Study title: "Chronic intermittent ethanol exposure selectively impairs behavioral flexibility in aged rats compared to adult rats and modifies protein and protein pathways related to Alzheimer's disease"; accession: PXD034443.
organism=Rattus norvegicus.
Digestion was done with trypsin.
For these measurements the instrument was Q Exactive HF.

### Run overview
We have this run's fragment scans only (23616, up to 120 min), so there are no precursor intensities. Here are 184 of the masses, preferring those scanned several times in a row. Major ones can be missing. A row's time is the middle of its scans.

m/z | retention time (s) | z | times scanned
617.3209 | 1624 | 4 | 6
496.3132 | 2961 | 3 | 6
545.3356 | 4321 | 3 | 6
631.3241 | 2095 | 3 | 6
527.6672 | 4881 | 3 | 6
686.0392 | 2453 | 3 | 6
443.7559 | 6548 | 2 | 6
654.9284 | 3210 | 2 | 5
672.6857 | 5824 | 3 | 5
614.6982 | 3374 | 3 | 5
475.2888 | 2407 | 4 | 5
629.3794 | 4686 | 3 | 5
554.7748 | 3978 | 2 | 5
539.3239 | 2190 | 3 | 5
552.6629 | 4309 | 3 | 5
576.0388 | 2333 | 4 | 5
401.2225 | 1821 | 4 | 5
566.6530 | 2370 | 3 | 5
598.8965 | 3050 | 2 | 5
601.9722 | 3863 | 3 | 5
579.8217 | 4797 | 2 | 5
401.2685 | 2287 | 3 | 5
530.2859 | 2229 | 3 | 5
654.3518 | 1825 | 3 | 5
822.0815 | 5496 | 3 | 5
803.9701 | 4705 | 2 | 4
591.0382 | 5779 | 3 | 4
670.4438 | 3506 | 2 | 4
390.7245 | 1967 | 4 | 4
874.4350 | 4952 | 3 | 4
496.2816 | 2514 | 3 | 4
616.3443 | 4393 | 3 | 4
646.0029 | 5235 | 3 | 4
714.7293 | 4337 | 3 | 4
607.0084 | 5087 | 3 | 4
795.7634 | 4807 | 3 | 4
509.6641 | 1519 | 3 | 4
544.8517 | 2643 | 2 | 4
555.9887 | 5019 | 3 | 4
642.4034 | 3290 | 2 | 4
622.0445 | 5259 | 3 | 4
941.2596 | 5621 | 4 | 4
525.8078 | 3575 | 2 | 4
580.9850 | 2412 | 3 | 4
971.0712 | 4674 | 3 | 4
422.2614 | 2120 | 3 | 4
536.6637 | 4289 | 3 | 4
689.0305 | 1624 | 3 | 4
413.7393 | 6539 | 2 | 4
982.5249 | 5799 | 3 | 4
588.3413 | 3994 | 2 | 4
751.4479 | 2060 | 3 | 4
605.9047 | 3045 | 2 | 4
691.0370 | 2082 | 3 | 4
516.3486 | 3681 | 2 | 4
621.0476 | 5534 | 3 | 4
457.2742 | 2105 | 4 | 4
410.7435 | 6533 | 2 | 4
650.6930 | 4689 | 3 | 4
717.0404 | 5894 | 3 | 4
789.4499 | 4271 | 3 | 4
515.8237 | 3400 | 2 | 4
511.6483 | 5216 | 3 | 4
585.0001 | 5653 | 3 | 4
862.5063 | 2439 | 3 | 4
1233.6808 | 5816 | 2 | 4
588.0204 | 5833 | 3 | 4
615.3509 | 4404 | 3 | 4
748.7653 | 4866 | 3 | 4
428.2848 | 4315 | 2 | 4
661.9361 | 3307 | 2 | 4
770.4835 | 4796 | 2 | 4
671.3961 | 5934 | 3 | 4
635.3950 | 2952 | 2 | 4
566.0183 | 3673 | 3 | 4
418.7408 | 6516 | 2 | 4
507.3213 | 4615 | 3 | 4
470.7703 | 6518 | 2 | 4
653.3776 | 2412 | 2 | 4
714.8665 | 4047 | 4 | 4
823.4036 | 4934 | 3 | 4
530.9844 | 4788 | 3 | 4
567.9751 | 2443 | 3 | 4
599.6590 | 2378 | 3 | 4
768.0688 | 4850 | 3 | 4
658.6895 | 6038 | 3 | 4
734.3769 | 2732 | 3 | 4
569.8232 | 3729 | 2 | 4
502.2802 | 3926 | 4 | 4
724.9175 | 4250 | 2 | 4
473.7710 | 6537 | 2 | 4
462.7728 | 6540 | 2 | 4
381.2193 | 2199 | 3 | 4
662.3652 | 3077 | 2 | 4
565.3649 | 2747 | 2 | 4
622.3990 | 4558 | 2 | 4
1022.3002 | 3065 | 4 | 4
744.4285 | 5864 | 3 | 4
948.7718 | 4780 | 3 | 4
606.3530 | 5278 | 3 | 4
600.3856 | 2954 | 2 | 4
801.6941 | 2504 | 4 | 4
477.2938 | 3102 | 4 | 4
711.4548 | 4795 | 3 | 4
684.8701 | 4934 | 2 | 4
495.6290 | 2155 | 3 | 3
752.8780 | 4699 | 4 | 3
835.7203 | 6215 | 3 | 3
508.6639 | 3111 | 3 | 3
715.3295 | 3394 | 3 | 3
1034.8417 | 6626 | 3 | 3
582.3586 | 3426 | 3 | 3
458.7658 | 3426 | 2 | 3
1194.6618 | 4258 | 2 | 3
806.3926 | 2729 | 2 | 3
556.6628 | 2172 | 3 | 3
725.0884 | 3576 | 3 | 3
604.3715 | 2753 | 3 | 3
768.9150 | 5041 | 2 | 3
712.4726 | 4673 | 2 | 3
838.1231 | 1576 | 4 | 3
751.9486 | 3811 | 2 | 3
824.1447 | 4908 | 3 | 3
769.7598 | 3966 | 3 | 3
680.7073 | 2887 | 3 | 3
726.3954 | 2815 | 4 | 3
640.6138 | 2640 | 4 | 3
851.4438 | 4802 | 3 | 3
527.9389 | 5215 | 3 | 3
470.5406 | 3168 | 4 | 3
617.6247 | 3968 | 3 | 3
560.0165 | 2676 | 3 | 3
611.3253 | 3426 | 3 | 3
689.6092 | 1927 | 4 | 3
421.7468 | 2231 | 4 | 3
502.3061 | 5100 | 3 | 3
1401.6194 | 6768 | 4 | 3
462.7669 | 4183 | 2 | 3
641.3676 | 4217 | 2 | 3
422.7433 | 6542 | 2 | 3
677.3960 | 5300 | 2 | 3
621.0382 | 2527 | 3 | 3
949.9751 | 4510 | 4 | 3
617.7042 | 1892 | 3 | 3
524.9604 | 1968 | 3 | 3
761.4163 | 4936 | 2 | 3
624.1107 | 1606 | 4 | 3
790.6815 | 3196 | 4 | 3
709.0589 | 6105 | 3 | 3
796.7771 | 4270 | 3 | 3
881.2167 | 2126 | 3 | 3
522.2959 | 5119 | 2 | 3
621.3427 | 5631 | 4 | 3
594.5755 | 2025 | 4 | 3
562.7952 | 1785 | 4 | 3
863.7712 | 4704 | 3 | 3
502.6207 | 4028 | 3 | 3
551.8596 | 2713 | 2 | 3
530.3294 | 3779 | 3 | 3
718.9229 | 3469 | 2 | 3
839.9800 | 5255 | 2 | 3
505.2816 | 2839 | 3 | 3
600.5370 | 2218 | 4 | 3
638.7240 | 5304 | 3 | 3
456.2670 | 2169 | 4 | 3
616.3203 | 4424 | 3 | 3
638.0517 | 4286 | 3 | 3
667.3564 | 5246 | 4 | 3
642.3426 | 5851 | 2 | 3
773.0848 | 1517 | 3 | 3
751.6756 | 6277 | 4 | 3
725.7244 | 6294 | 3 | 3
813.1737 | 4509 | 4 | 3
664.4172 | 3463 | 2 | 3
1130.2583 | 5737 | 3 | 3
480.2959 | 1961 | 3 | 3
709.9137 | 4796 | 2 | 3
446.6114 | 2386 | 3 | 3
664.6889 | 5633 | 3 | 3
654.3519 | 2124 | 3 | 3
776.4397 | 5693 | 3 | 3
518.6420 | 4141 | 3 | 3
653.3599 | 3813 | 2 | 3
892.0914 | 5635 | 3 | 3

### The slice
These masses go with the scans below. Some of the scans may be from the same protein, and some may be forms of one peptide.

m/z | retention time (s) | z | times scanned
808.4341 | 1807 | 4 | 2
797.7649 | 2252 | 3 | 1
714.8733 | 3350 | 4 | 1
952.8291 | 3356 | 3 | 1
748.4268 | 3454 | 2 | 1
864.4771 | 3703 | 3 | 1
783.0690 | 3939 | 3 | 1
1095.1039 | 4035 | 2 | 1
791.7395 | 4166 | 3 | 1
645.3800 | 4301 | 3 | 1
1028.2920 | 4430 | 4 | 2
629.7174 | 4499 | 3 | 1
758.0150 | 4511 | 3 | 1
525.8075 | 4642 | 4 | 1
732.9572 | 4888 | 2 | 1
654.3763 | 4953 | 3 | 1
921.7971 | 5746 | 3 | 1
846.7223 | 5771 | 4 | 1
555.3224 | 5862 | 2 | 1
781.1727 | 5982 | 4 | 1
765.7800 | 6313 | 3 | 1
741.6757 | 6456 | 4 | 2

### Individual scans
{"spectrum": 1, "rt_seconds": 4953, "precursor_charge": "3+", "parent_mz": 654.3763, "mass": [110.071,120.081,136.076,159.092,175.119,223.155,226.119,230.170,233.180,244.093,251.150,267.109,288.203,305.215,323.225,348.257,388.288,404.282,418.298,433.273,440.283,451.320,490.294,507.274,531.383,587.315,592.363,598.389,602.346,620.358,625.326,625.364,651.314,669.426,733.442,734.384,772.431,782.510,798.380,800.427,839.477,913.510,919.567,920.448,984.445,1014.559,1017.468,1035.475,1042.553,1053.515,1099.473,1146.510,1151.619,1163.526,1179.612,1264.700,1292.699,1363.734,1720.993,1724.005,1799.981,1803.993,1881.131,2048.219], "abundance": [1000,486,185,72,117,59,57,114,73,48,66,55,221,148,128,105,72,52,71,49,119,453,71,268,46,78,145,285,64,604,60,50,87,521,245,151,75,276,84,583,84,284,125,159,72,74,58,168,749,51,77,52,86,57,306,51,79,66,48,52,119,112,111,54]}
Candidates:
1. (tmtpro)-GAGYFLEHLAFK(tmtpro) (0.99)
From: Cytochrome b-c1 complex subunit 1, mitochondrial (Uqcrc1, Q68FY0)
Peak annotations:
110.07  Imm-H
1042.55  b(7)
800.43  b(5)
669.43  y(3)
120.08  Imm-F
451.32  y(1)
1179.61  b(8)
598.39  y(2)
913.51  b(6)
782.51  y(4)
136.08  Imm-Y
305.22  cleaved tag
919.57  y(5)
1151.62  a(8)
1292.70  b(9)
772.43  a(5)
1014.56  a(7)
490.29  b(3)
1363.73  b(10)
251.15  internal HL
223.16  internal HL-CO
267.11  internal EH
1264.70  a(9)
433.27  b(2)

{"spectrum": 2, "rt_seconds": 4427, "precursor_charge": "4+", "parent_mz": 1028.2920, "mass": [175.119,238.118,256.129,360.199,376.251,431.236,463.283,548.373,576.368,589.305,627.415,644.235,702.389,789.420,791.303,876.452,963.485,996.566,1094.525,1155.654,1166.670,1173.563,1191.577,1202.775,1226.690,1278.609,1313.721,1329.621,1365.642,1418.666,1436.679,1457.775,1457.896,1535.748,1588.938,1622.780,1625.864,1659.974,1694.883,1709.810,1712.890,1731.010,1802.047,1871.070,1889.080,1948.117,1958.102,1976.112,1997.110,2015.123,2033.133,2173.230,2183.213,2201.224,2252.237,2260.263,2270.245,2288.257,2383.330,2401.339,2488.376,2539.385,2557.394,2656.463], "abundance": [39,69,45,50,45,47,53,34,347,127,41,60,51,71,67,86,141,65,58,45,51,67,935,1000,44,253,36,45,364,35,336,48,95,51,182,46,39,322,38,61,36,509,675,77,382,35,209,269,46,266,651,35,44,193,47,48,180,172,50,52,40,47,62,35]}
Candidates:
1. (tmtpro)-ASLPPK(tmtpro)PGTMAAASSGPASLSSVASSPMSSSLGTAGQR (0.99)
From: SH3 domain-containing kinase-binding protein 1 (Sh3kbp1, Q925Q9)
Peak annotations:
1202.78  b(6)
1191.58  y(12)
1802.05  b(13)
2033.13  b(16)
1731.01  b(12)
1889.08  b(14)
1365.64  y(14)
576.37  b(3)
1436.68  y(15)
1659.97  b(11)
1976.11  b(15)
2015.12  b(16)-H2O
1278.61  y(13)
1958.10  b(15)-H2O
2201.22  b(18)
1588.94  b(10)
2270.25  b(19)-H2O
2288.26  b(19)
963.49  y(10)
589.31  y(6)
1457.90  b(9)
876.45  y(9)
1871.07  b(14)-H2O
789.42  y(8)
238.12  internal PGT-H2O
1173.56  y(12)-H2O
2557.39  b(22)-H2O
1709.81  y(18)
1094.53  y(11)
463.28  b(2)
2401.34  b(20)
702.39  y(7)
1535.75  y(16)
360.20  y(3)
2383.33  b(20)-H2O
2260.26  a(19)
431.24  y(4)
1622.78  y(17)
256.13  internal PGT
376.25  b(1)
2183.21  b(18)-H2O
627.42  internal PPK(tmtpro)
2488.38  b(21)
175.12  y(1)
2173.23  a(18)
1418.67  y(15)-H2O
1948.12  a(15)
2656.46  b(23)-H2O
548.37  a(3)

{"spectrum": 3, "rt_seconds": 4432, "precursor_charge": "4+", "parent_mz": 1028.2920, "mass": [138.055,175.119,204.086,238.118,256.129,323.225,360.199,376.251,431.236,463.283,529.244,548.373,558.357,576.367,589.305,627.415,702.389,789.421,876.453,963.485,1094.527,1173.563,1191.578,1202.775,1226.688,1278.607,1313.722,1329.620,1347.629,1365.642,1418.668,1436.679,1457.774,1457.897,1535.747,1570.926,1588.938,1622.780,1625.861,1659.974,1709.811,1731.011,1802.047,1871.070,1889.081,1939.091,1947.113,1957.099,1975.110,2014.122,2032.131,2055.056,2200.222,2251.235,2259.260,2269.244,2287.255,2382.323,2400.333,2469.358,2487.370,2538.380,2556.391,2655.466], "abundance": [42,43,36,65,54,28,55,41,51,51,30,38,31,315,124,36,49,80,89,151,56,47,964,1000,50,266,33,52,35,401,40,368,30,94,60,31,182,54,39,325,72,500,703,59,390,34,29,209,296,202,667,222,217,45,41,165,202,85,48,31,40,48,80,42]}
Same precursor as scan 2 and at about the same time. The peaks in common include scan 2's y(11), y(12), y(13), y(14), y(15), y(16), y(17) and y(18).
Candidates:
1. (tmtpro)-ASLPPK(tmtpro)PGTMAAASSGPASLSSVASSPMSSSLGTAGQR (0.99)
From: SH3 domain-containing kinase-binding protein 1 (Sh3kbp1, Q925Q9)
Peak annotations:
1202.78  b(6)
1191.58  y(12)
1802.05  b(13)
1731.01  b(12)
1365.64  y(14)
1889.08  b(14)
1436.68  y(15)
1659.97  b(11)
576.37  b(3)
1278.61  y(13)
1588.94  b(10)
963.49  y(10)
589.31  y(6)
1457.90  b(9)
876.45  y(9)
789.42  y(8)
1709.81  y(18)
238.12  internal PGT-H2O
1535.75  y(16)
1871.07  b(14)-H2O
1094.53  y(11)
360.20  y(3)
256.13  internal PGT
1622.78  y(17)
463.28  b(2)
431.24  y(4)
702.39  y(7)
1173.56  y(12)-H2O
175.12  y(1)
376.25  b(1)
1418.67  y(15)-H2O
548.37  a(3)
627.42  internal PPK(tmtpro)
1347.63  y(14)-H2O
1570.93  b(10)-H2O
558.36  b(3)-H2O
529.24  internal PGTMAA

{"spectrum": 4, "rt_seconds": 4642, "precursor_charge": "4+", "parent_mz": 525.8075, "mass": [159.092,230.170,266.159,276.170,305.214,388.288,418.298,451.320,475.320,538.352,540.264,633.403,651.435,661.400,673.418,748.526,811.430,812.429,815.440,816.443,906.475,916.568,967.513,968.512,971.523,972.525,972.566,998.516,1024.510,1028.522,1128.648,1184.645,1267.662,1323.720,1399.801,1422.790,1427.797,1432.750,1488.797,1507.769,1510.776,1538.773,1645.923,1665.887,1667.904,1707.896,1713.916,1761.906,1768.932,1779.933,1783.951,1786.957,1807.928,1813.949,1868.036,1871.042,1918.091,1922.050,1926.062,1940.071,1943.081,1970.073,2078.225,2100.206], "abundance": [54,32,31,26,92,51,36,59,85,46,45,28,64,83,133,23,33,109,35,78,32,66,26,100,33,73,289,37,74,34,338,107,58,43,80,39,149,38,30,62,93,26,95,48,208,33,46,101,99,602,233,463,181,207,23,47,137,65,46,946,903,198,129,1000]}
Candidates:
1. (tmtpro)-LGWVRPDLGELSK(tmtpro) with a sodium ion in place of a proton (+21.982 Da); the site is not settled (0.90)
From: NADH dehydrogenase [ubiquinone] 1 alpha subcomplex subunit 8 (Ndufa8, F7EXQ7)
Peak annotations:
2100.21  p
1128.65  b(7)
972.57  y(6)
1184.65  y(8)
305.21  cleaved tag
475.32  b(2)
661.40  b(3)
816.44  b(12)-H2O++
916.57  b(5)
651.44  y(3)
451.32  y(1)
159.09  Imm-W
1665.89  y(12)-NH3
538.35  y(2)
1323.72  y(9)-NH3
1422.79  y(10)-NH3
1432.75  b(10)-NH3
418.30  b(1)
633.40  a(3)

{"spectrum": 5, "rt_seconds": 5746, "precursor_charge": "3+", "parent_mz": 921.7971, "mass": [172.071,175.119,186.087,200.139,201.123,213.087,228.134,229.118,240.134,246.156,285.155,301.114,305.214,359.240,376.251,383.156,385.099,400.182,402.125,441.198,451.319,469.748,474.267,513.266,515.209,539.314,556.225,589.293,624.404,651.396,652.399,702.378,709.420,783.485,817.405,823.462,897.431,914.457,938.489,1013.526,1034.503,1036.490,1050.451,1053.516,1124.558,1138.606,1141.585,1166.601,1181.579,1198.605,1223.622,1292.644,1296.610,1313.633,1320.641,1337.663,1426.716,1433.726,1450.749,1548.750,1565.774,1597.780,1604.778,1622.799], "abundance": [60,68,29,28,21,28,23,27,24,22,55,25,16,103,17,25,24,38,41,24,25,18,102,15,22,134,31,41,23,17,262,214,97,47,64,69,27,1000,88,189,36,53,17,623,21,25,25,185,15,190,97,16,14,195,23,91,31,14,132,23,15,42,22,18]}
Candidates:
1. (tmtpro)-SFLGNDDIGNLDGQVPDLDDLAR (0.99)
From: E3 SUMO-protein ligase RanBP2 (Ranbp2, A0A8I5YC36)
Peak annotations:
914.46  y(8)
1053.52  b(7)
652.40  b(3)
702.38  y(6)
1313.63  y(12)
1198.61  y(11)
1013.53  y(9)
1166.60  b(8)
539.31  b(2)
1450.75  b(11)
359.24  y(3)
474.27  y(4)
709.42  b(4)
1223.62  b(9)
1337.66  b(10)
938.49  b(6)
823.46  b(5)
175.12  y(1)
817.41  y(7)
172.07  internal GN
285.16  internal LGN
1036.49  b(7)-NH3
1597.78  y(15)
589.29  y(5)
402.13  internal GNDD
400.18  internal LGND
1426.72  y(13)
556.23  internal PDLDD
186.09  internal GQ
213.09  internal PD
200.14  internal NL-CO
897.43  y(8)-NH3
229.12  internal DI
1138.61  a(8)
1141.59  y(10)
301.11  internal DGQ
441.20  internal PDLD
228.13  internal NL
624.40  a(3)
1548.75  b(12)-NH3
1320.64  b(10)-NH3
246.16  y(2)
1604.78  b(13)-H2O
201.12  internal DI-CO
1124.56  y(10)-NH3
1622.80  b(13)
305.21  cleaved tag
1181.58  y(11)-NH3
1565.77  b(12)
1296.61  y(12)-NH3
1433.73  b(11)-NH3

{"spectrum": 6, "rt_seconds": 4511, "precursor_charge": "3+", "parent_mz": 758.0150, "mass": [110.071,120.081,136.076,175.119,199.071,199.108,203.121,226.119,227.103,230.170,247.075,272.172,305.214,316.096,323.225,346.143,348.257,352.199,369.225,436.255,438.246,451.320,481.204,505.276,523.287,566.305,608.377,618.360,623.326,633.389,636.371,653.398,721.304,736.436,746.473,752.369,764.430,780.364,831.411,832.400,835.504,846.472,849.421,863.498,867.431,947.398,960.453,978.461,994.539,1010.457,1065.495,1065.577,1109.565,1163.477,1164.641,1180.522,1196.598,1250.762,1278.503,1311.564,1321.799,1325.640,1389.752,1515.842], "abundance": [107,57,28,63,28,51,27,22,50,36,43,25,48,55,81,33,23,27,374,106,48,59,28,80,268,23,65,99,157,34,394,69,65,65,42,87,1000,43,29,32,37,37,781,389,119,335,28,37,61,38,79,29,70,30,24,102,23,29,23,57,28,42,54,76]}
Candidates:
1. (tmtpro)-MSLQVMDSEPEGQS(ph)PPR (0.99)
From: Phospholipid phosphatase-related protein type 4 (Plppr4, Q7TMB7)
Peak annotations:
764.43  b(4)
849.42  y(8)-H3PO4
636.37  b(3)
863.50  b(5)
369.23  y(3)
947.40  y(8)
523.29  b(2)
623.33  y(6)-H3PO4
436.26  b(1)
1180.52  y(11)-H3PO4
618.36  b(3)-H2O
752.37  y(7)-H3PO4
505.28  b(2)-H2O
1065.50  y(10)-H3PO4
1109.57  b(7)
721.30  y(6)
608.38  a(3)
736.44  a(4)
175.12  y(1)
994.54  b(6)
1311.56  y(12)-H3PO4
199.11  internal EP-CO
227.10  internal EP
438.25  y(4)-H3PO4
305.21  cleaved tag
247.08  internal MD
1325.64  b(9)
846.47  b(5)-NH3
835.50  a(5)
978.46  y(9)-H3PO4
346.14  internal VMD
1163.48  y(10)
352.20  y(3)-NH3
272.17  y(2)
566.31  y(5)-H3PO4
1196.60  b(8)
1278.50  y(11)

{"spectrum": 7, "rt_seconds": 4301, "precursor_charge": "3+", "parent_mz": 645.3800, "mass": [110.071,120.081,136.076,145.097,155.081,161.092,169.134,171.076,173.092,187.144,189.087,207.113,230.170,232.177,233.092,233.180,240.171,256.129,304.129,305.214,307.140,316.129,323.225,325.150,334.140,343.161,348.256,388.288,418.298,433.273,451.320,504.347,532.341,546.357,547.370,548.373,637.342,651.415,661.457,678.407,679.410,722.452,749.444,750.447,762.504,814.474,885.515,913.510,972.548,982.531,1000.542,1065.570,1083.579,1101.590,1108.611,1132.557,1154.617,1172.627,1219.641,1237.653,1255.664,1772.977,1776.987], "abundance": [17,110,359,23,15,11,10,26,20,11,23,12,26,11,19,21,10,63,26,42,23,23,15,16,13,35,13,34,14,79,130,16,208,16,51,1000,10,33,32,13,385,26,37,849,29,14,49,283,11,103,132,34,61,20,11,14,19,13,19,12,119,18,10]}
Candidates:
1. (tmtpro)-QVFAYSTATIPK(tmtpro) (0.99)
From: Enhancer trap locus 4 (Etl4, A0A8I6GEH8)
Peak annotations:
548.37  y(2)
750.45  b(4)
679.41  b(3)
136.08  Imm-Y
913.51  b(5)
532.34  b(2)
1000.54  b(6)
451.32  y(1)
1255.66  b(9)-H2O
120.08  Imm-F
982.53  b(6)-H2O
433.27  b(1)
1083.58  b(7)-H2O
885.52  a(5)
305.21  cleaved tag
651.42  a(3)
661.46  y(3)
762.50  y(4)
722.45  a(4)
171.08  internal ST-H2O
189.09  internal ST
145.10  internal TA-CO
1101.59  b(7)
173.09  internal TA
1154.62  b(8)-H2O
504.35  a(2)
155.08  internal TA-H2O
1172.63  b(8)
972.55  a(6)
161.09  internal ST-CO

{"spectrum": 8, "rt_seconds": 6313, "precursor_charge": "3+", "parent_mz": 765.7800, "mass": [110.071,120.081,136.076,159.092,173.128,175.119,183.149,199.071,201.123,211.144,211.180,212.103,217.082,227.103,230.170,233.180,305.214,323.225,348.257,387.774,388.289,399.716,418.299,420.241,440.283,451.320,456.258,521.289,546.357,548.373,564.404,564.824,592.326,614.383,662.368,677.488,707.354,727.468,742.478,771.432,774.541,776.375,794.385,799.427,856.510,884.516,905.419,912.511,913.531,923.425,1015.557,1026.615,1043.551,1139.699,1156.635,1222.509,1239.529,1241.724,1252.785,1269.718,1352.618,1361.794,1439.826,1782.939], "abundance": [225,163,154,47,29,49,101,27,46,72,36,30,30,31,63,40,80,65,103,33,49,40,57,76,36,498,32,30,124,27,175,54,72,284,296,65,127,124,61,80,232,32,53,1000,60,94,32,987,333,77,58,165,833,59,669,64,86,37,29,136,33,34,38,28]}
Candidates:
1. (tmtpro)-DLEHLMLLIGELYK(tmtpro) (0.99)
From: Nucleoporin 205 (Nup205, A0A8I5ZJ67)
Peak annotations:
799.43  b(4)
912.51  b(5)
1043.55  b(6)
1156.64  b(7)
451.32  y(1)
913.53  y(5)
662.37  b(3)
614.38  y(2)
110.07  Imm-H
1026.62  y(6)
136.08  Imm-Y
1269.72  b(8)
727.47  y(3)
884.52  a(5)
305.21  cleaved tag
771.43  a(4)
420.24  b(1)
856.51  y(4)
1139.70  y(7)
1015.56  a(6)
1439.83  b(10)
1241.72  a(8)
1252.79  y(8)

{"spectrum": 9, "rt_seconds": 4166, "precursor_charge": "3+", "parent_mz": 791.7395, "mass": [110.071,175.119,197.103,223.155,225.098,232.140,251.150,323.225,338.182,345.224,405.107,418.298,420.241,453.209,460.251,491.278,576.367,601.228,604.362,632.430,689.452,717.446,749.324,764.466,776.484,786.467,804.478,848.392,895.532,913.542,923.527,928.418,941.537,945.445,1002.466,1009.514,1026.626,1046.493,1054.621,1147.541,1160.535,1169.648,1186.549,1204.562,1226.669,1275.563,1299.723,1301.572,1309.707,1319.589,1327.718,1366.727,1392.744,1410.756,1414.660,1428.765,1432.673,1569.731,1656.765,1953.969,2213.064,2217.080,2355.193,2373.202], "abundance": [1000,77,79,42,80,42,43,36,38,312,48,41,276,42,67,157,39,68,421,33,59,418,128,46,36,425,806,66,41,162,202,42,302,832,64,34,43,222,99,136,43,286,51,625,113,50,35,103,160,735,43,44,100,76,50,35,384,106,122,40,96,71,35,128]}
Candidates:
1. (tmtpro)-N(deam)ALISHLDGTTPVC(cam)EDIGR (0.99)
From: Cytochrome b-c1 complex subunit 1, mitochondrial (Uqcrc1, Q68FY0)
Peak annotations:
110.07  Imm-H
945.45  y(8)
804.48  b(5)
1319.59  y(12)
1204.56  y(11)
786.47  b(5)-H2O
604.36  b(3)
717.45  b(4)
1432.67  y(13)
345.22  y(3)
941.54  b(6)
1169.65  b(8)
420.24  b(1)
1046.49  y(9)
923.53  b(6)-H2O
913.54  a(6)
1309.71  b(10)-H2O
491.28  b(2)
1147.54  y(10)
749.32  y(6)
2373.20  p
1656.77  y(15)
1226.67  b(9)
1569.73  y(14)
1301.57  y(12)-H2O
1054.62  b(7)
225.10  internal SH
197.10  internal SH-CO
175.12  y(1)
1410.76  b(11)-H2O
601.23  internal PVC(cam)ED
460.25  y(4)
848.39  y(7)
689.45  a(4)
1186.55  y(11)-H2O
1414.66  y(13)-H2O
405.11  internal C(cam)ED
251.15  internal HL
1327.72  b(10)
1026.63  a(7)
453.21  internal SHLD
223.16  internal HL-CO
232.14  y(2)
928.42  y(8)-NH3
1953.97  y(18)
576.37  a(3)
338.18  internal ISH
776.48  a(5)
1299.72  a(10)
1428.77  b(11)

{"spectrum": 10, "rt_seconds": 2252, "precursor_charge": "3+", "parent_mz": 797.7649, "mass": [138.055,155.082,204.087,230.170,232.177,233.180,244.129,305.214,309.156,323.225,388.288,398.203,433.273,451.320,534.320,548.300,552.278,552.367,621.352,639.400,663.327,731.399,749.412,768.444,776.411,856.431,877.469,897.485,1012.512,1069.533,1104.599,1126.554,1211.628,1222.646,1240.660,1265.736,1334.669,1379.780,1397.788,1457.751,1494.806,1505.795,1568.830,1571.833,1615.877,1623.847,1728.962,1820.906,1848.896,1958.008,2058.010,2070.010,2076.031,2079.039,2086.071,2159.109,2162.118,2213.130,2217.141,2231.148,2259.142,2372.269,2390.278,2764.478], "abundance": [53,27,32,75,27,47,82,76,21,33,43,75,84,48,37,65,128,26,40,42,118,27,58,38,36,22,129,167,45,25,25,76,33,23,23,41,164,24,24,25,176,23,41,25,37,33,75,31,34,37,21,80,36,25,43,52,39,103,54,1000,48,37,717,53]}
Candidates:
1. (tmtpro)-QDDLGK(tmtpro)GGN(deam)EESTK(tmtpro) (0.99)
From: Superoxide dismutase [Cu-Zn] (Sod1, P07632)
Peak annotations:
1494.81  b(9)
897.49  y(5)
663.33  b(3)
433.27  b(1)
1126.55  y(8)
305.21  cleaved tag
1728.96  y(11)
548.30  b(2)
451.32  y(1)
1012.51  y(6)
639.40  y(3)
1265.74  b(6)
768.44  y(4)
1615.88  y(10)
776.41  b(4)
1623.85  b(10)
552.37  y(2)
1069.53  y(7)
1379.78  b(8)

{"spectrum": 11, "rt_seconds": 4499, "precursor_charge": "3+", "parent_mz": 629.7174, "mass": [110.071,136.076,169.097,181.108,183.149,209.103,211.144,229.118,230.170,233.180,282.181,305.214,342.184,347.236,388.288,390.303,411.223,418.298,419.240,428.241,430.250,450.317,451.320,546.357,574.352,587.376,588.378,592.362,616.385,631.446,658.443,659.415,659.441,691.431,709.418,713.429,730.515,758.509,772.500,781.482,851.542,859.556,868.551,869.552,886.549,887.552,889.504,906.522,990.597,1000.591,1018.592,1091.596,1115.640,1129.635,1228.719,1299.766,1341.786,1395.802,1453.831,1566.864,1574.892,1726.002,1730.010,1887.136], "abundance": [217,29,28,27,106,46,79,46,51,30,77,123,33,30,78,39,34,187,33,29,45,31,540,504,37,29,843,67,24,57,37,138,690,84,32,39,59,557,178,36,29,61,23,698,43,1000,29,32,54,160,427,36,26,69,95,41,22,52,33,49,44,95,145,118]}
Candidates:
1. (tmtpro)-LQLVEMPLAHK(tmtpro) (0.99)
From: Serpin H1 (Serpinh1, P29457)
Peak annotations:
887.55  b(5)
588.38  y(2)
869.55  y(5)
659.44  b(3)
758.51  b(4)
451.32  y(1)
546.36  b(2)
1018.59  b(6)
110.07  Imm-H
418.30  b(1)
772.50  y(4)
1000.59  y(6)
659.42  y(3)
305.21  cleaved tag
1887.14  p
183.15  internal PL-CO
1228.72  b(8)
211.14  internal PL
282.18  internal PLA
1129.64  y(7)
859.56  a(5)
730.52  a(4)
631.45  a(3)
990.60  a(6)
209.10  internal AH
229.12  internal VE
1299.77  b(9)
390.30  a(1)
419.24  internal PLAH
342.18  internal MPL
181.11  internal AH-CO
1115.64  b(7)
1341.79  y(9)

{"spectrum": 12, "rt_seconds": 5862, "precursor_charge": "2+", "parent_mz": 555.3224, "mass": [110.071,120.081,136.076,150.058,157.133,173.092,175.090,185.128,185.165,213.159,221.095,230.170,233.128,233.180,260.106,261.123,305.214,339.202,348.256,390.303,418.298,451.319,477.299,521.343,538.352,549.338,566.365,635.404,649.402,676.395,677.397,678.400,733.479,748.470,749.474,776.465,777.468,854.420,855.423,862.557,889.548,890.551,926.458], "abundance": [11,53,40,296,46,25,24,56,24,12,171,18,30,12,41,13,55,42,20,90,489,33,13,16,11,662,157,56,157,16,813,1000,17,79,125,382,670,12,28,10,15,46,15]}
Candidates:
1. (tmtpro)-IMQVIAM (0.99)
From: Phospholipid phosphatase-related protein type 4 (Plppr4, Q7TMB7)
Peak annotations:
677.40  b(3)
549.34  b(2)
418.30  b(1)
776.47  b(4)
150.06  y(1)
221.10  y(2)
649.40  a(3)
390.30  a(1)
748.47  a(4)
185.13  internal IA
305.21  cleaved tag
157.13  internal IA-CO
260.11  internal MQ
185.17  internal VI-CO
521.34  a(2)
889.55  b(5)
213.16  internal VI

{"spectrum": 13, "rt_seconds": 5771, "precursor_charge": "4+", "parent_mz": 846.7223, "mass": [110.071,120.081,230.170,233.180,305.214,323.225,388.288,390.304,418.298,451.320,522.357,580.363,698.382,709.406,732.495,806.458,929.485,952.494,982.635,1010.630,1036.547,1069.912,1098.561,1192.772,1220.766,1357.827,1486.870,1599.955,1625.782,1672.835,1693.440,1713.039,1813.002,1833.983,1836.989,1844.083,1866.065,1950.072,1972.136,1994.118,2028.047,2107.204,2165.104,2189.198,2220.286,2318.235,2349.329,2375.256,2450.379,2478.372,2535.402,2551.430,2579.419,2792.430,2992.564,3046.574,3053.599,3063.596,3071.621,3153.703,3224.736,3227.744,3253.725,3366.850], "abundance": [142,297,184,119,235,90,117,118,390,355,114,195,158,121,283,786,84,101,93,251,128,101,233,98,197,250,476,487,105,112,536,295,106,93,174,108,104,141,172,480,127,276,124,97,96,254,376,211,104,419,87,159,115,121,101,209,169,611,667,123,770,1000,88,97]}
Candidates: no peptide assigned

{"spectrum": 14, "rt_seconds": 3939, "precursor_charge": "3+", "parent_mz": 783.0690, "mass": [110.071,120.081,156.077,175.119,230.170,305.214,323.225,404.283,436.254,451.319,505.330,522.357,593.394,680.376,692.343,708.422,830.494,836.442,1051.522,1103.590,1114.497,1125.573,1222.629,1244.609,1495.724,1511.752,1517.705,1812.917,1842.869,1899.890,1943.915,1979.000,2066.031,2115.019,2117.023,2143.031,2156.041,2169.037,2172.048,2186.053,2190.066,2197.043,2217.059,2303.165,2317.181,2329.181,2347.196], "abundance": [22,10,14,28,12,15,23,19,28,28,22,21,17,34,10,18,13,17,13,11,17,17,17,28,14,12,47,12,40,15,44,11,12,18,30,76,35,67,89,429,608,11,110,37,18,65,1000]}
Candidates:
1. (tmtpro)-VTPVEGSEIGSETLSVSSSR plus a sodium ion in place of a proton (+21.982 Da), site not determined (0.40)
2. anything else (0.60)
From: Phospholipid phosphatase-related protein type 4 (Plppr4, Q7TMB7), if the peptide is right
Peak annotations:
2347.20  p
1517.71  y(15)
1943.92  y(19)
1842.87  y(18)
175.12  y(1)
505.33  b(2)
404.28  b(1)
836.44  y(8)
1222.63  y(12)
1125.57  b(8)
305.21  cleaved tag
830.49  b(5)
1511.75  b(12)
1812.92  b(15)

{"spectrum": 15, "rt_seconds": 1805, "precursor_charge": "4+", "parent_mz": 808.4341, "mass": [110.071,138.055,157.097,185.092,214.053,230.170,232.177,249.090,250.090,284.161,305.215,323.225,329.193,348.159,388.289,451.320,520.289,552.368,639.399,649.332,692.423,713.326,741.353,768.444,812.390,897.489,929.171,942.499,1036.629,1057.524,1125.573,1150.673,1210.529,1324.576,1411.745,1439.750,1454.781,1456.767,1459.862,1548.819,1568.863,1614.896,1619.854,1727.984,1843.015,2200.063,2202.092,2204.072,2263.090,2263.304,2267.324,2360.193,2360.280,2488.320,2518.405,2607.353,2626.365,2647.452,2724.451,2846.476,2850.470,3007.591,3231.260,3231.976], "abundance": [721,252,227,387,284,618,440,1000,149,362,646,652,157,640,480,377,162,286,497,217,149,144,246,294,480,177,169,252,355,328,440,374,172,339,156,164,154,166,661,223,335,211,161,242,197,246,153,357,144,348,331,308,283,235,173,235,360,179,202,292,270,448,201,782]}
Compared with scan 10, the neutral mass is about 839.43 Da heavier. Recurring here: scan 10's y(1), y(2), y(3), y(4) and y(5).
Candidates:
1. TM(ox)VVHEK(tmtpro)QDDLGK(tmtpro)GGNEESTK(tmtpro) (0.99)
From: Superoxide dismutase [Cu-Zn] (Sod1, P07632)
Peak annotations:
249.09  b(2)
110.07  Imm-H
305.22  cleaved tag
348.16  b(3)
639.40  y(3)
1125.57  y(8)
185.09  b(2)-CH4SO
451.32  y(1)
284.16  b(3)-CH4SO
768.44  y(4)
552.37  y(2)
1727.98  y(11)
649.33  b(6)-CH4SO
1614.90  y(10)
1843.02  y(12)
2647.45  y(16)
897.49  y(5)
2518.41  y(15)
1439.75  b(10)-CH4SO
520.29  b(5)-CH4SO
713.33  b(6)

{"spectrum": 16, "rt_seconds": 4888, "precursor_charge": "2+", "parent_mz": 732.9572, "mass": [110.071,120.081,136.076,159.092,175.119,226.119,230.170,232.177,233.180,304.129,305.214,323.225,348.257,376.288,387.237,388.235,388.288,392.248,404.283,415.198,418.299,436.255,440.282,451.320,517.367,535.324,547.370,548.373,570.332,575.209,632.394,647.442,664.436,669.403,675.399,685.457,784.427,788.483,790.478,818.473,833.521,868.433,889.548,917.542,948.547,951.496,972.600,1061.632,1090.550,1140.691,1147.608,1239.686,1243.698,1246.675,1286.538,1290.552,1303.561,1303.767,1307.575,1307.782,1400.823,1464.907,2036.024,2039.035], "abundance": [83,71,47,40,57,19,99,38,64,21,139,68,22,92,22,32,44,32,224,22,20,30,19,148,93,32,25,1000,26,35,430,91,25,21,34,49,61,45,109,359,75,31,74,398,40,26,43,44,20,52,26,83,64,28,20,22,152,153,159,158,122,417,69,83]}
Candidates:
1. (tmtpro)-VLDWVPK(tmtpro) (0.99)
From: Neuron navigator 1 (Nav1, D4A5I4)
Peak annotations:
548.37  y(2)
632.39  b(3)
1464.91  p
917.54  b(5)
818.47  b(4)
404.28  b(1)
451.32  y(1)
305.21  cleaved tag
790.48  a(4)
517.37  b(2)
376.29  a(1)
647.44  y(3)
833.52  y(4)
889.55  a(5)
1061.63  y(6)
159.09  Imm-W
948.55  y(5)
415.20  internal LDW

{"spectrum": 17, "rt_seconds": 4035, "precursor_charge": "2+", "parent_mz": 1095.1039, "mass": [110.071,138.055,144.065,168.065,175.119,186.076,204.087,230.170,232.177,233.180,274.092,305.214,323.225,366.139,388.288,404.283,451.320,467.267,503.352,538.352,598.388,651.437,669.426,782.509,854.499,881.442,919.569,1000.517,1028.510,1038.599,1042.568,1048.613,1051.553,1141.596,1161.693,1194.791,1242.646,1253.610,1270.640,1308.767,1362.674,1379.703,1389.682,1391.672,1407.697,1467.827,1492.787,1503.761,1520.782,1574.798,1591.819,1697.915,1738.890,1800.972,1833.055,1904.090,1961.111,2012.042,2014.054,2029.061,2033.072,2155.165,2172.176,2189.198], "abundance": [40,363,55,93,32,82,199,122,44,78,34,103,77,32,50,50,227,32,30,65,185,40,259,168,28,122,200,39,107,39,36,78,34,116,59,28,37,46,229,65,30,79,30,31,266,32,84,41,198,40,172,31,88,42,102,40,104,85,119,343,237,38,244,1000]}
Compared with scan 1, the neutral mass is about 228.09 Da heavier. Shared peaks include that scan's y(1), y(2), y(3), y(4) and y(5). Shifted by that mass: that scan's b(5) to 1028.51 (b(7) here), b(6) to 1141.60 (b(8) here), b(7) to 1270.64 (b(9) here), b(8) to 1407.70 (b(10) here), b(9) to 1520.78 (b(11) here).
Candidates:
1. (tmtpro)-NNGAGYFLEHLAFK(tmtpro) (0.99)
From: Cytochrome b-c1 complex subunit 1, mitochondrial (Uqcrc1, Q68FY0)
Peak annotations:
2189.20  p
1407.70  b(10)
669.43  y(3)
1270.64  b(9)
451.32  y(1)
919.57  y(5)
1520.78  b(11)
598.39  y(2)
1591.82  b(12)
782.51  y(4)
881.44  b(6)
1141.60  b(8)
1028.51  b(7)
305.21  cleaved tag
1738.89  b(13)
1492.79  a(11)
1379.70  a(10)
1048.61  y(6)
1308.77  y(8)
1161.69  y(7)
1253.61  b(9)-NH3
1503.76  b(11)-NH3
110.07  Imm-H
1574.80  b(12)-NH3
1000.52  a(7)
1242.65  a(9)
1389.68  b(10)-H2O

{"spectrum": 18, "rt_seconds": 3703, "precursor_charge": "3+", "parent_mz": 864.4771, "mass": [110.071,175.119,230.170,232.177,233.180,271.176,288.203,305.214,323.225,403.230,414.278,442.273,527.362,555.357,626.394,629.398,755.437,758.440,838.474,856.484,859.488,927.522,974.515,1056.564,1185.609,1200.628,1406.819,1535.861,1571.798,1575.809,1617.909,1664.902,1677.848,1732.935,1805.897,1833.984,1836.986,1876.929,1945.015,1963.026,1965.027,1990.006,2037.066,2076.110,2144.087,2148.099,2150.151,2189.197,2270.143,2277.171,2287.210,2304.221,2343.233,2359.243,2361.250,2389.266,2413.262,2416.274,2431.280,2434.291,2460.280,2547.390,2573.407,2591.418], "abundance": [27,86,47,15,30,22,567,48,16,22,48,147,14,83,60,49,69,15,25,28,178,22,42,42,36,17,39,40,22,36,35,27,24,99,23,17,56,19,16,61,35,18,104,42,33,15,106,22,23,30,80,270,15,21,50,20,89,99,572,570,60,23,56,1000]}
Candidates:
1. (tmtpro)-HLAETAEEK(tmtpro)DTELLDLR (0.99)
From: Neuron navigator 1 (Nav1, D4A5I4)
Peak annotations:
2591.42  p
288.20  y(2)
2304.22  b(15)
859.49  y(7)
442.27  b(1)
2150.15  y(16)
2037.07  y(15)
1732.94  b(10)
175.12  y(1)
555.36  b(2)
2287.21  b(15)-NH3
755.44  b(4)
1963.03  b(12)
626.39  b(3)
1836.99  y(13)
629.40  y(5)
305.21  cleaved tag
414.28  a(1)
2076.11  b(13)
974.52  y(8)
1056.56  b(7)
1535.86  y(10)
1406.82  y(9)
1185.61  b(8)
1617.91  b(9)
856.48  b(5)
1664.90  y(11)
110.07  Imm-H
838.47  b(5)-H2O
927.52  b(6)
271.18  y(2)-NH3
403.23  y(3)
2189.20  b(14)
1833.98  b(11)
1945.02  b(12)-H2O
758.44  y(6)
527.36  a(2)

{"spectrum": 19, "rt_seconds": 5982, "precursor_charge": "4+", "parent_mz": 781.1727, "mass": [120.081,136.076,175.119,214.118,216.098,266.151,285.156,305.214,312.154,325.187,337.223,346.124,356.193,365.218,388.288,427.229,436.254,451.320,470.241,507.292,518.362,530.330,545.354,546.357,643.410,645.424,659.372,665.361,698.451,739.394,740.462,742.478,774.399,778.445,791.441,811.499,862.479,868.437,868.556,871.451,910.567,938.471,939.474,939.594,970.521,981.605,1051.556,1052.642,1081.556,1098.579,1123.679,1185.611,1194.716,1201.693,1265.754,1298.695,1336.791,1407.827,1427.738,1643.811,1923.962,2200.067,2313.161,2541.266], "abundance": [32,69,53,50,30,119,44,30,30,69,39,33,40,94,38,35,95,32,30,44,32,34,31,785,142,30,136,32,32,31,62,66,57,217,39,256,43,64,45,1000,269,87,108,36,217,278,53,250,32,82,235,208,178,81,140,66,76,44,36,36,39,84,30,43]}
Candidates:
1. (ac)-AK(tmtpro)PPAVAAAAAAAASEELSQVPDEELLR (0.99)
From: Coiled-coil domain containing 85C (Ccdc85c, A0A8I5YBH3)
Peak annotations:
871.45  y(7)
546.36  b(2)
981.61  b(7)
910.57  b(6)
811.50  b(5)
1052.64  b(8)
1123.68  b(9)
970.52  y(8)
1185.61  y(10)
1194.72  b(10)
643.41  b(3)
1265.75  b(11)
659.37  y(5)
266.15  internal PPA
436.25  internal PPAVA
365.22  internal PPAV
1098.58  y(9)
1336.79  b(12)
325.19  internal QVP
1298.70  y(11)
740.46  b(4)
774.40  y(6)
175.12  y(1)
214.12  internal AAA
1407.83  b(13)
507.29  internal PPAVAA
285.16  internal AAAA
1643.81  y(14)
1427.74  y(12)
427.23  y(7)-H2O++
530.33  y(4)
346.12  internal SEE
1081.56  y(9)-NH3
518.36  a(2)
698.45  internal K(tmtpro)PPA
305.21  cleaved tag
312.15  internal VPD
216.10  internal SQ

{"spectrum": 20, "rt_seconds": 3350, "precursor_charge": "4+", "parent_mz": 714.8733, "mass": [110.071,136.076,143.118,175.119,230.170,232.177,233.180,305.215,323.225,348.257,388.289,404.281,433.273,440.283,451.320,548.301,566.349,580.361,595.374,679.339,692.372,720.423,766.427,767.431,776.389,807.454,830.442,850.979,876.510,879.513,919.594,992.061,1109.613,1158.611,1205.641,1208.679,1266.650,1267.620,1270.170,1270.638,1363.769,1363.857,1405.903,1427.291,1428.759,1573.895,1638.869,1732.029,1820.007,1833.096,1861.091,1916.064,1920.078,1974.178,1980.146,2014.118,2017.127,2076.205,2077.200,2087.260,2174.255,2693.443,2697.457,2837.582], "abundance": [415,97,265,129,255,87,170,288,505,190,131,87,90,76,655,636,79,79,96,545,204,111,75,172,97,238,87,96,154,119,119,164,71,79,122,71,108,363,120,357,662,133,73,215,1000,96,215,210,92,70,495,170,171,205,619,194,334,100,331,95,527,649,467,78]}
Candidates:
1. (tmtpro)-VTNTVGIEQTGETEATNPDGSK(tmtpro) (0.90)
From: E3 SUMO-protein ligase RanBP2 (Ranbp2, A0A8I5YC36)
Peak annotations:
451.32  y(1)
305.22  cleaved tag
807.45  y(5)
876.51  b(6)
720.42  b(4)
595.37  y(3)
404.28  b(1)

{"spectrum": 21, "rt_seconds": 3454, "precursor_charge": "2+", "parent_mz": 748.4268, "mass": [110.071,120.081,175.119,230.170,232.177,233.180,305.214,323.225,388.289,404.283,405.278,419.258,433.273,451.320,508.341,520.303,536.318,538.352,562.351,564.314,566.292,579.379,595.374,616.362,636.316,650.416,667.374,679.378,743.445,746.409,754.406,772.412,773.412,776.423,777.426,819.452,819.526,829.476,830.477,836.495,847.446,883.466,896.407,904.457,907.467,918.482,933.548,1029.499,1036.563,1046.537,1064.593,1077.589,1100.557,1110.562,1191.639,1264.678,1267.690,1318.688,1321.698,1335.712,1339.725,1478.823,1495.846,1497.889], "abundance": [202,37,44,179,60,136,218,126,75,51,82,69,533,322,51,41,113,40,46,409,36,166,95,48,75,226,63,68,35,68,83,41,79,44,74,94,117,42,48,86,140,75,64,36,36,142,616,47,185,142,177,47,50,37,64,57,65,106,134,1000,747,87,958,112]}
Candidates:
1. (tmtpro)-NTFSFGSK(tmtpro) (0.90)
From: E3 SUMO-protein ligase RanBP2 (Ranbp2, A0A8I5YC36)
Peak annotations:
1495.85  p
451.32  y(1)
305.21  cleaved tag
595.37  y(3)
754.41  b(4)
883.47  b(5)-H2O
419.26  b(1)
667.37  b(3)
1077.59  y(7)
829.48  y(5)
520.30  b(2)
538.35  y(2)
120.08  Imm-F

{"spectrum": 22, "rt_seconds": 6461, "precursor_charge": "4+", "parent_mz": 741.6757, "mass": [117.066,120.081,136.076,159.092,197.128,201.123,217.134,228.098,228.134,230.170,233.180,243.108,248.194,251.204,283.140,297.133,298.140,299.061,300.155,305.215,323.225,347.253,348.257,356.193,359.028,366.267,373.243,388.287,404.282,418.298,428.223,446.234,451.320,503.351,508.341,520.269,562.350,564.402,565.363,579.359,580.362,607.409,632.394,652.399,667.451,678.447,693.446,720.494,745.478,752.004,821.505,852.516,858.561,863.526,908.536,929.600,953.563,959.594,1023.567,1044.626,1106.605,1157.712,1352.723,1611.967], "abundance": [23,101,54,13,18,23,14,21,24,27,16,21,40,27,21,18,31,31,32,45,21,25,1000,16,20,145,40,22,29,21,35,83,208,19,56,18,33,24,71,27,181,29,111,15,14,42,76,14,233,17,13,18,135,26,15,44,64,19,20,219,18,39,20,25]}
Candidates:
1. (tmtpro)-VVELLADIVQNISLEDSQIEK(tmtpro) (0.99)
From: Cytochrome b-c1 complex subunit 1, mitochondrial (Uqcrc1, Q68FY0)
Peak annotations:
745.48  b(4)
1044.63  b(7)
451.32  y(1)
580.36  y(2)
858.56  b(5)
632.39  b(3)
693.45  y(3)
305.22  cleaved tag
929.60  b(6)
1157.71  b(8)
562.35  y(2)-H2O
300.16  internal LAD
404.28  b(1)
1611.97  b(12)
1352.72  y(9)
1023.57  y(6)
503.35  b(2)
356.19  internal QNI
908.54  y(5)
821.51  y(4)

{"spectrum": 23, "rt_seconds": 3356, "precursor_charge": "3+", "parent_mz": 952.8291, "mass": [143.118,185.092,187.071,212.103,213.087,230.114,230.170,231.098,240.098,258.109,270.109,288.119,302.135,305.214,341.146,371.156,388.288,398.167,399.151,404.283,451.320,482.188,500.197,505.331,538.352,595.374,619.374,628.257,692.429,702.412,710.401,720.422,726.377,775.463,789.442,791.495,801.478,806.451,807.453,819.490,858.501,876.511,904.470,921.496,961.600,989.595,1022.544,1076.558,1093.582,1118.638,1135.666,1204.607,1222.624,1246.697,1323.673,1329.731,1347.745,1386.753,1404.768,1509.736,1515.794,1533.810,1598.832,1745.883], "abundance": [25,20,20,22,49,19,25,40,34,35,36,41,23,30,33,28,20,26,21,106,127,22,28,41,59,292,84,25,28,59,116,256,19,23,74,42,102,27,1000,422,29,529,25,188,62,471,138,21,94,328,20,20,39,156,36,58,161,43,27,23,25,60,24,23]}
The same neutral mass as scan 20, at another charge and at about the same time. Shared peaks include scan 20's b(1), b(4), b(6), y(1), y(3) and y(5).
Candidates:
1. (tmtpro)-VTNTVGIEQTGETEATNPDGSK(tmtpro) (0.99)
From: E3 SUMO-protein ligase RanBP2 (Ranbp2, A0A8I5YC36)
Peak annotations:
807.45  y(5)
876.51  b(6)
989.60  b(7)
819.49  b(5)
1118.64  b(8)
595.37  y(3)
720.42  b(4)
921.50  y(6)
1347.75  b(10)
1246.70  b(9)
1022.54  y(7)
451.32  y(1)
710.40  y(4)
404.28  b(1)
801.48  b(5)-H2O
1093.58  y(8)
619.37  b(3)
789.44  y(5)-H2O
961.60  a(7)
1533.81  b(12)
702.41  b(4)-H2O
538.35  y(2)
1329.73  b(10)-H2O
213.09  internal PD
1386.75  b(11)-H2O
791.50  a(5)
505.33  b(2)
288.12  internal TGE
231.10  internal ET
1222.62  y(9)
1323.67  y(10)
270.11  internal PDG
258.11  internal EQ
240.10  internal EQ-H2O
305.21  cleaved tag
858.50  b(6)-H2O
692.43  a(4)
1404.77  b(11)
904.47  y(6)-NH3
1515.79  b(12)-H2O
1745.88  b(14)-H2O
302.14  internal TEA
1509.74  y(12)
212.10  internal NP
1076.56  y(8)-NH3
185.09  internal PD-CO
1204.61  y(9)-H2O
187.07  internal GE
230.11  internal QT

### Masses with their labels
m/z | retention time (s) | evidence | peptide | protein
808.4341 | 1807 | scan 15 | TM(ox)VVHEK(tmtpro)QDDLGK(tmtpro)GGNEESTK(tmtpro) | Sod1
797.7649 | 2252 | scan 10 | (tmtpro)-QDDLGK(tmtpro)GGN(deam)EESTK(tmtpro) | Sod1
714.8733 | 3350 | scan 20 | (tmtpro)-VTNTVGIEQTGETEATNPDGSK(tmtpro) | Ranbp2
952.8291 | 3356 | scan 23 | (tmtpro)-VTNTVGIEQTGETEATNPDGSK(tmtpro) | Ranbp2
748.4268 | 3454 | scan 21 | (tmtpro)-NTFSFGSK(tmtpro) | Ranbp2
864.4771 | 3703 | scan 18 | (tmtpro)-HLAETAEEK(tmtpro)DTELLDLR | Nav1
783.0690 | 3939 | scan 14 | (tmtpro)-VTPVEGSEIGSETLSVSSSR plus a sodium ion in place of a proton (+21.982 Da), site not determined (only a guess) | Plppr4, if the peptide is right
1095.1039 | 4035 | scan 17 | (tmtpro)-NNGAGYFLEHLAFK(tmtpro) | Uqcrc1
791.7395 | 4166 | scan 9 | (tmtpro)-N(deam)ALISHLDGTTPVC(cam)EDIGR | Uqcrc1
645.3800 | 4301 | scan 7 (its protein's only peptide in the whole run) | (tmtpro)-QVFAYSTATIPK(tmtpro) | Etl4 (rests on one peptide)
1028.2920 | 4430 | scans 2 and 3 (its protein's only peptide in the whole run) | (tmtpro)-ASLPPK(tmtpro)PGTMAAASSGPASLSSVASSPMSSSLGTAGQR | Sh3kbp1 (rests on one peptide)
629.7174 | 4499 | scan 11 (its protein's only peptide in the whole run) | (tmtpro)-LQLVEMPLAHK(tmtpro) | Serpinh1 (rests on one peptide)
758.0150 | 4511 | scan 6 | (tmtpro)-MSLQVMDSEPEGQS(ph)PPR | Plppr4
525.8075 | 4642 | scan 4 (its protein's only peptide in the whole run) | (tmtpro)-LGWVRPDLGELSK(tmtpro) and a sodium ion in place of a proton (+21.982 Da), position not fixed by the fragments | Ndufa8 (rests on one peptide)
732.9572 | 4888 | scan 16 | (tmtpro)-VLDWVPK(tmtpro) | Nav1
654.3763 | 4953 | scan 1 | (tmtpro)-GAGYFLEHLAFK(tmtpro) | Uqcrc1
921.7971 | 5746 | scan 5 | (tmtpro)-SFLGNDDIGNLDGQVPDLDDLAR | Ranbp2
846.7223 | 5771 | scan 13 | not assigned | -
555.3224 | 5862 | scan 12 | (tmtpro)-IMQVIAM | Plppr4
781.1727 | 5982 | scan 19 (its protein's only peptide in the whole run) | (ac)-AK(tmtpro)PPAVAAAAAAAASEELSQVPDEELLR | Ccdc85c (rests on one peptide)
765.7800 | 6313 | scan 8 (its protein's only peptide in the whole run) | (tmtpro)-DLEHLMLLIGELYK(tmtpro) | Nup205 (rests on one peptide)
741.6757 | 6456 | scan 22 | (tmtpro)-VVELLADIVQNISLEDSQIEK(tmtpro) | Uqcrc1

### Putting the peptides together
- Scans 1, 9, 17 and 22: 4 peptides of Cytochrome b-c1 complex subunit 1, mitochondrial (Uqcrc1, Q68FY0). These scans cover residues 86-99, 143-163 and 397-415 of its 480 residues.
- Scans 5, 20, 21 and 23: 3 peptides of E3 SUMO-protein ligase RanBP2 (Ranbp2, A0A8I5YC36). These scans cover residues 399-421, 1095-1102 and 2667-2688 of its 3114 residues.
- Scans 6 and 12: 2 peptides of Phospholipid phosphatase-related protein type 4 (Plppr4, Q7TMB7). These scans cover residues 461-477 and 578-584 of its 766 residues. Scan 14 may belong here too.
- Scans 10 and 15: 2 peptides of Superoxide dismutase [Cu-Zn] (Sod1, P07632). These scans cover residues 117-137 of its 154 residues.
- Scans 16 and 18: 2 peptides of Neuron navigator 1 (Nav1, D4A5I4). These scans cover residues 1402-1418 and 1990-1996 of its 2152 residues.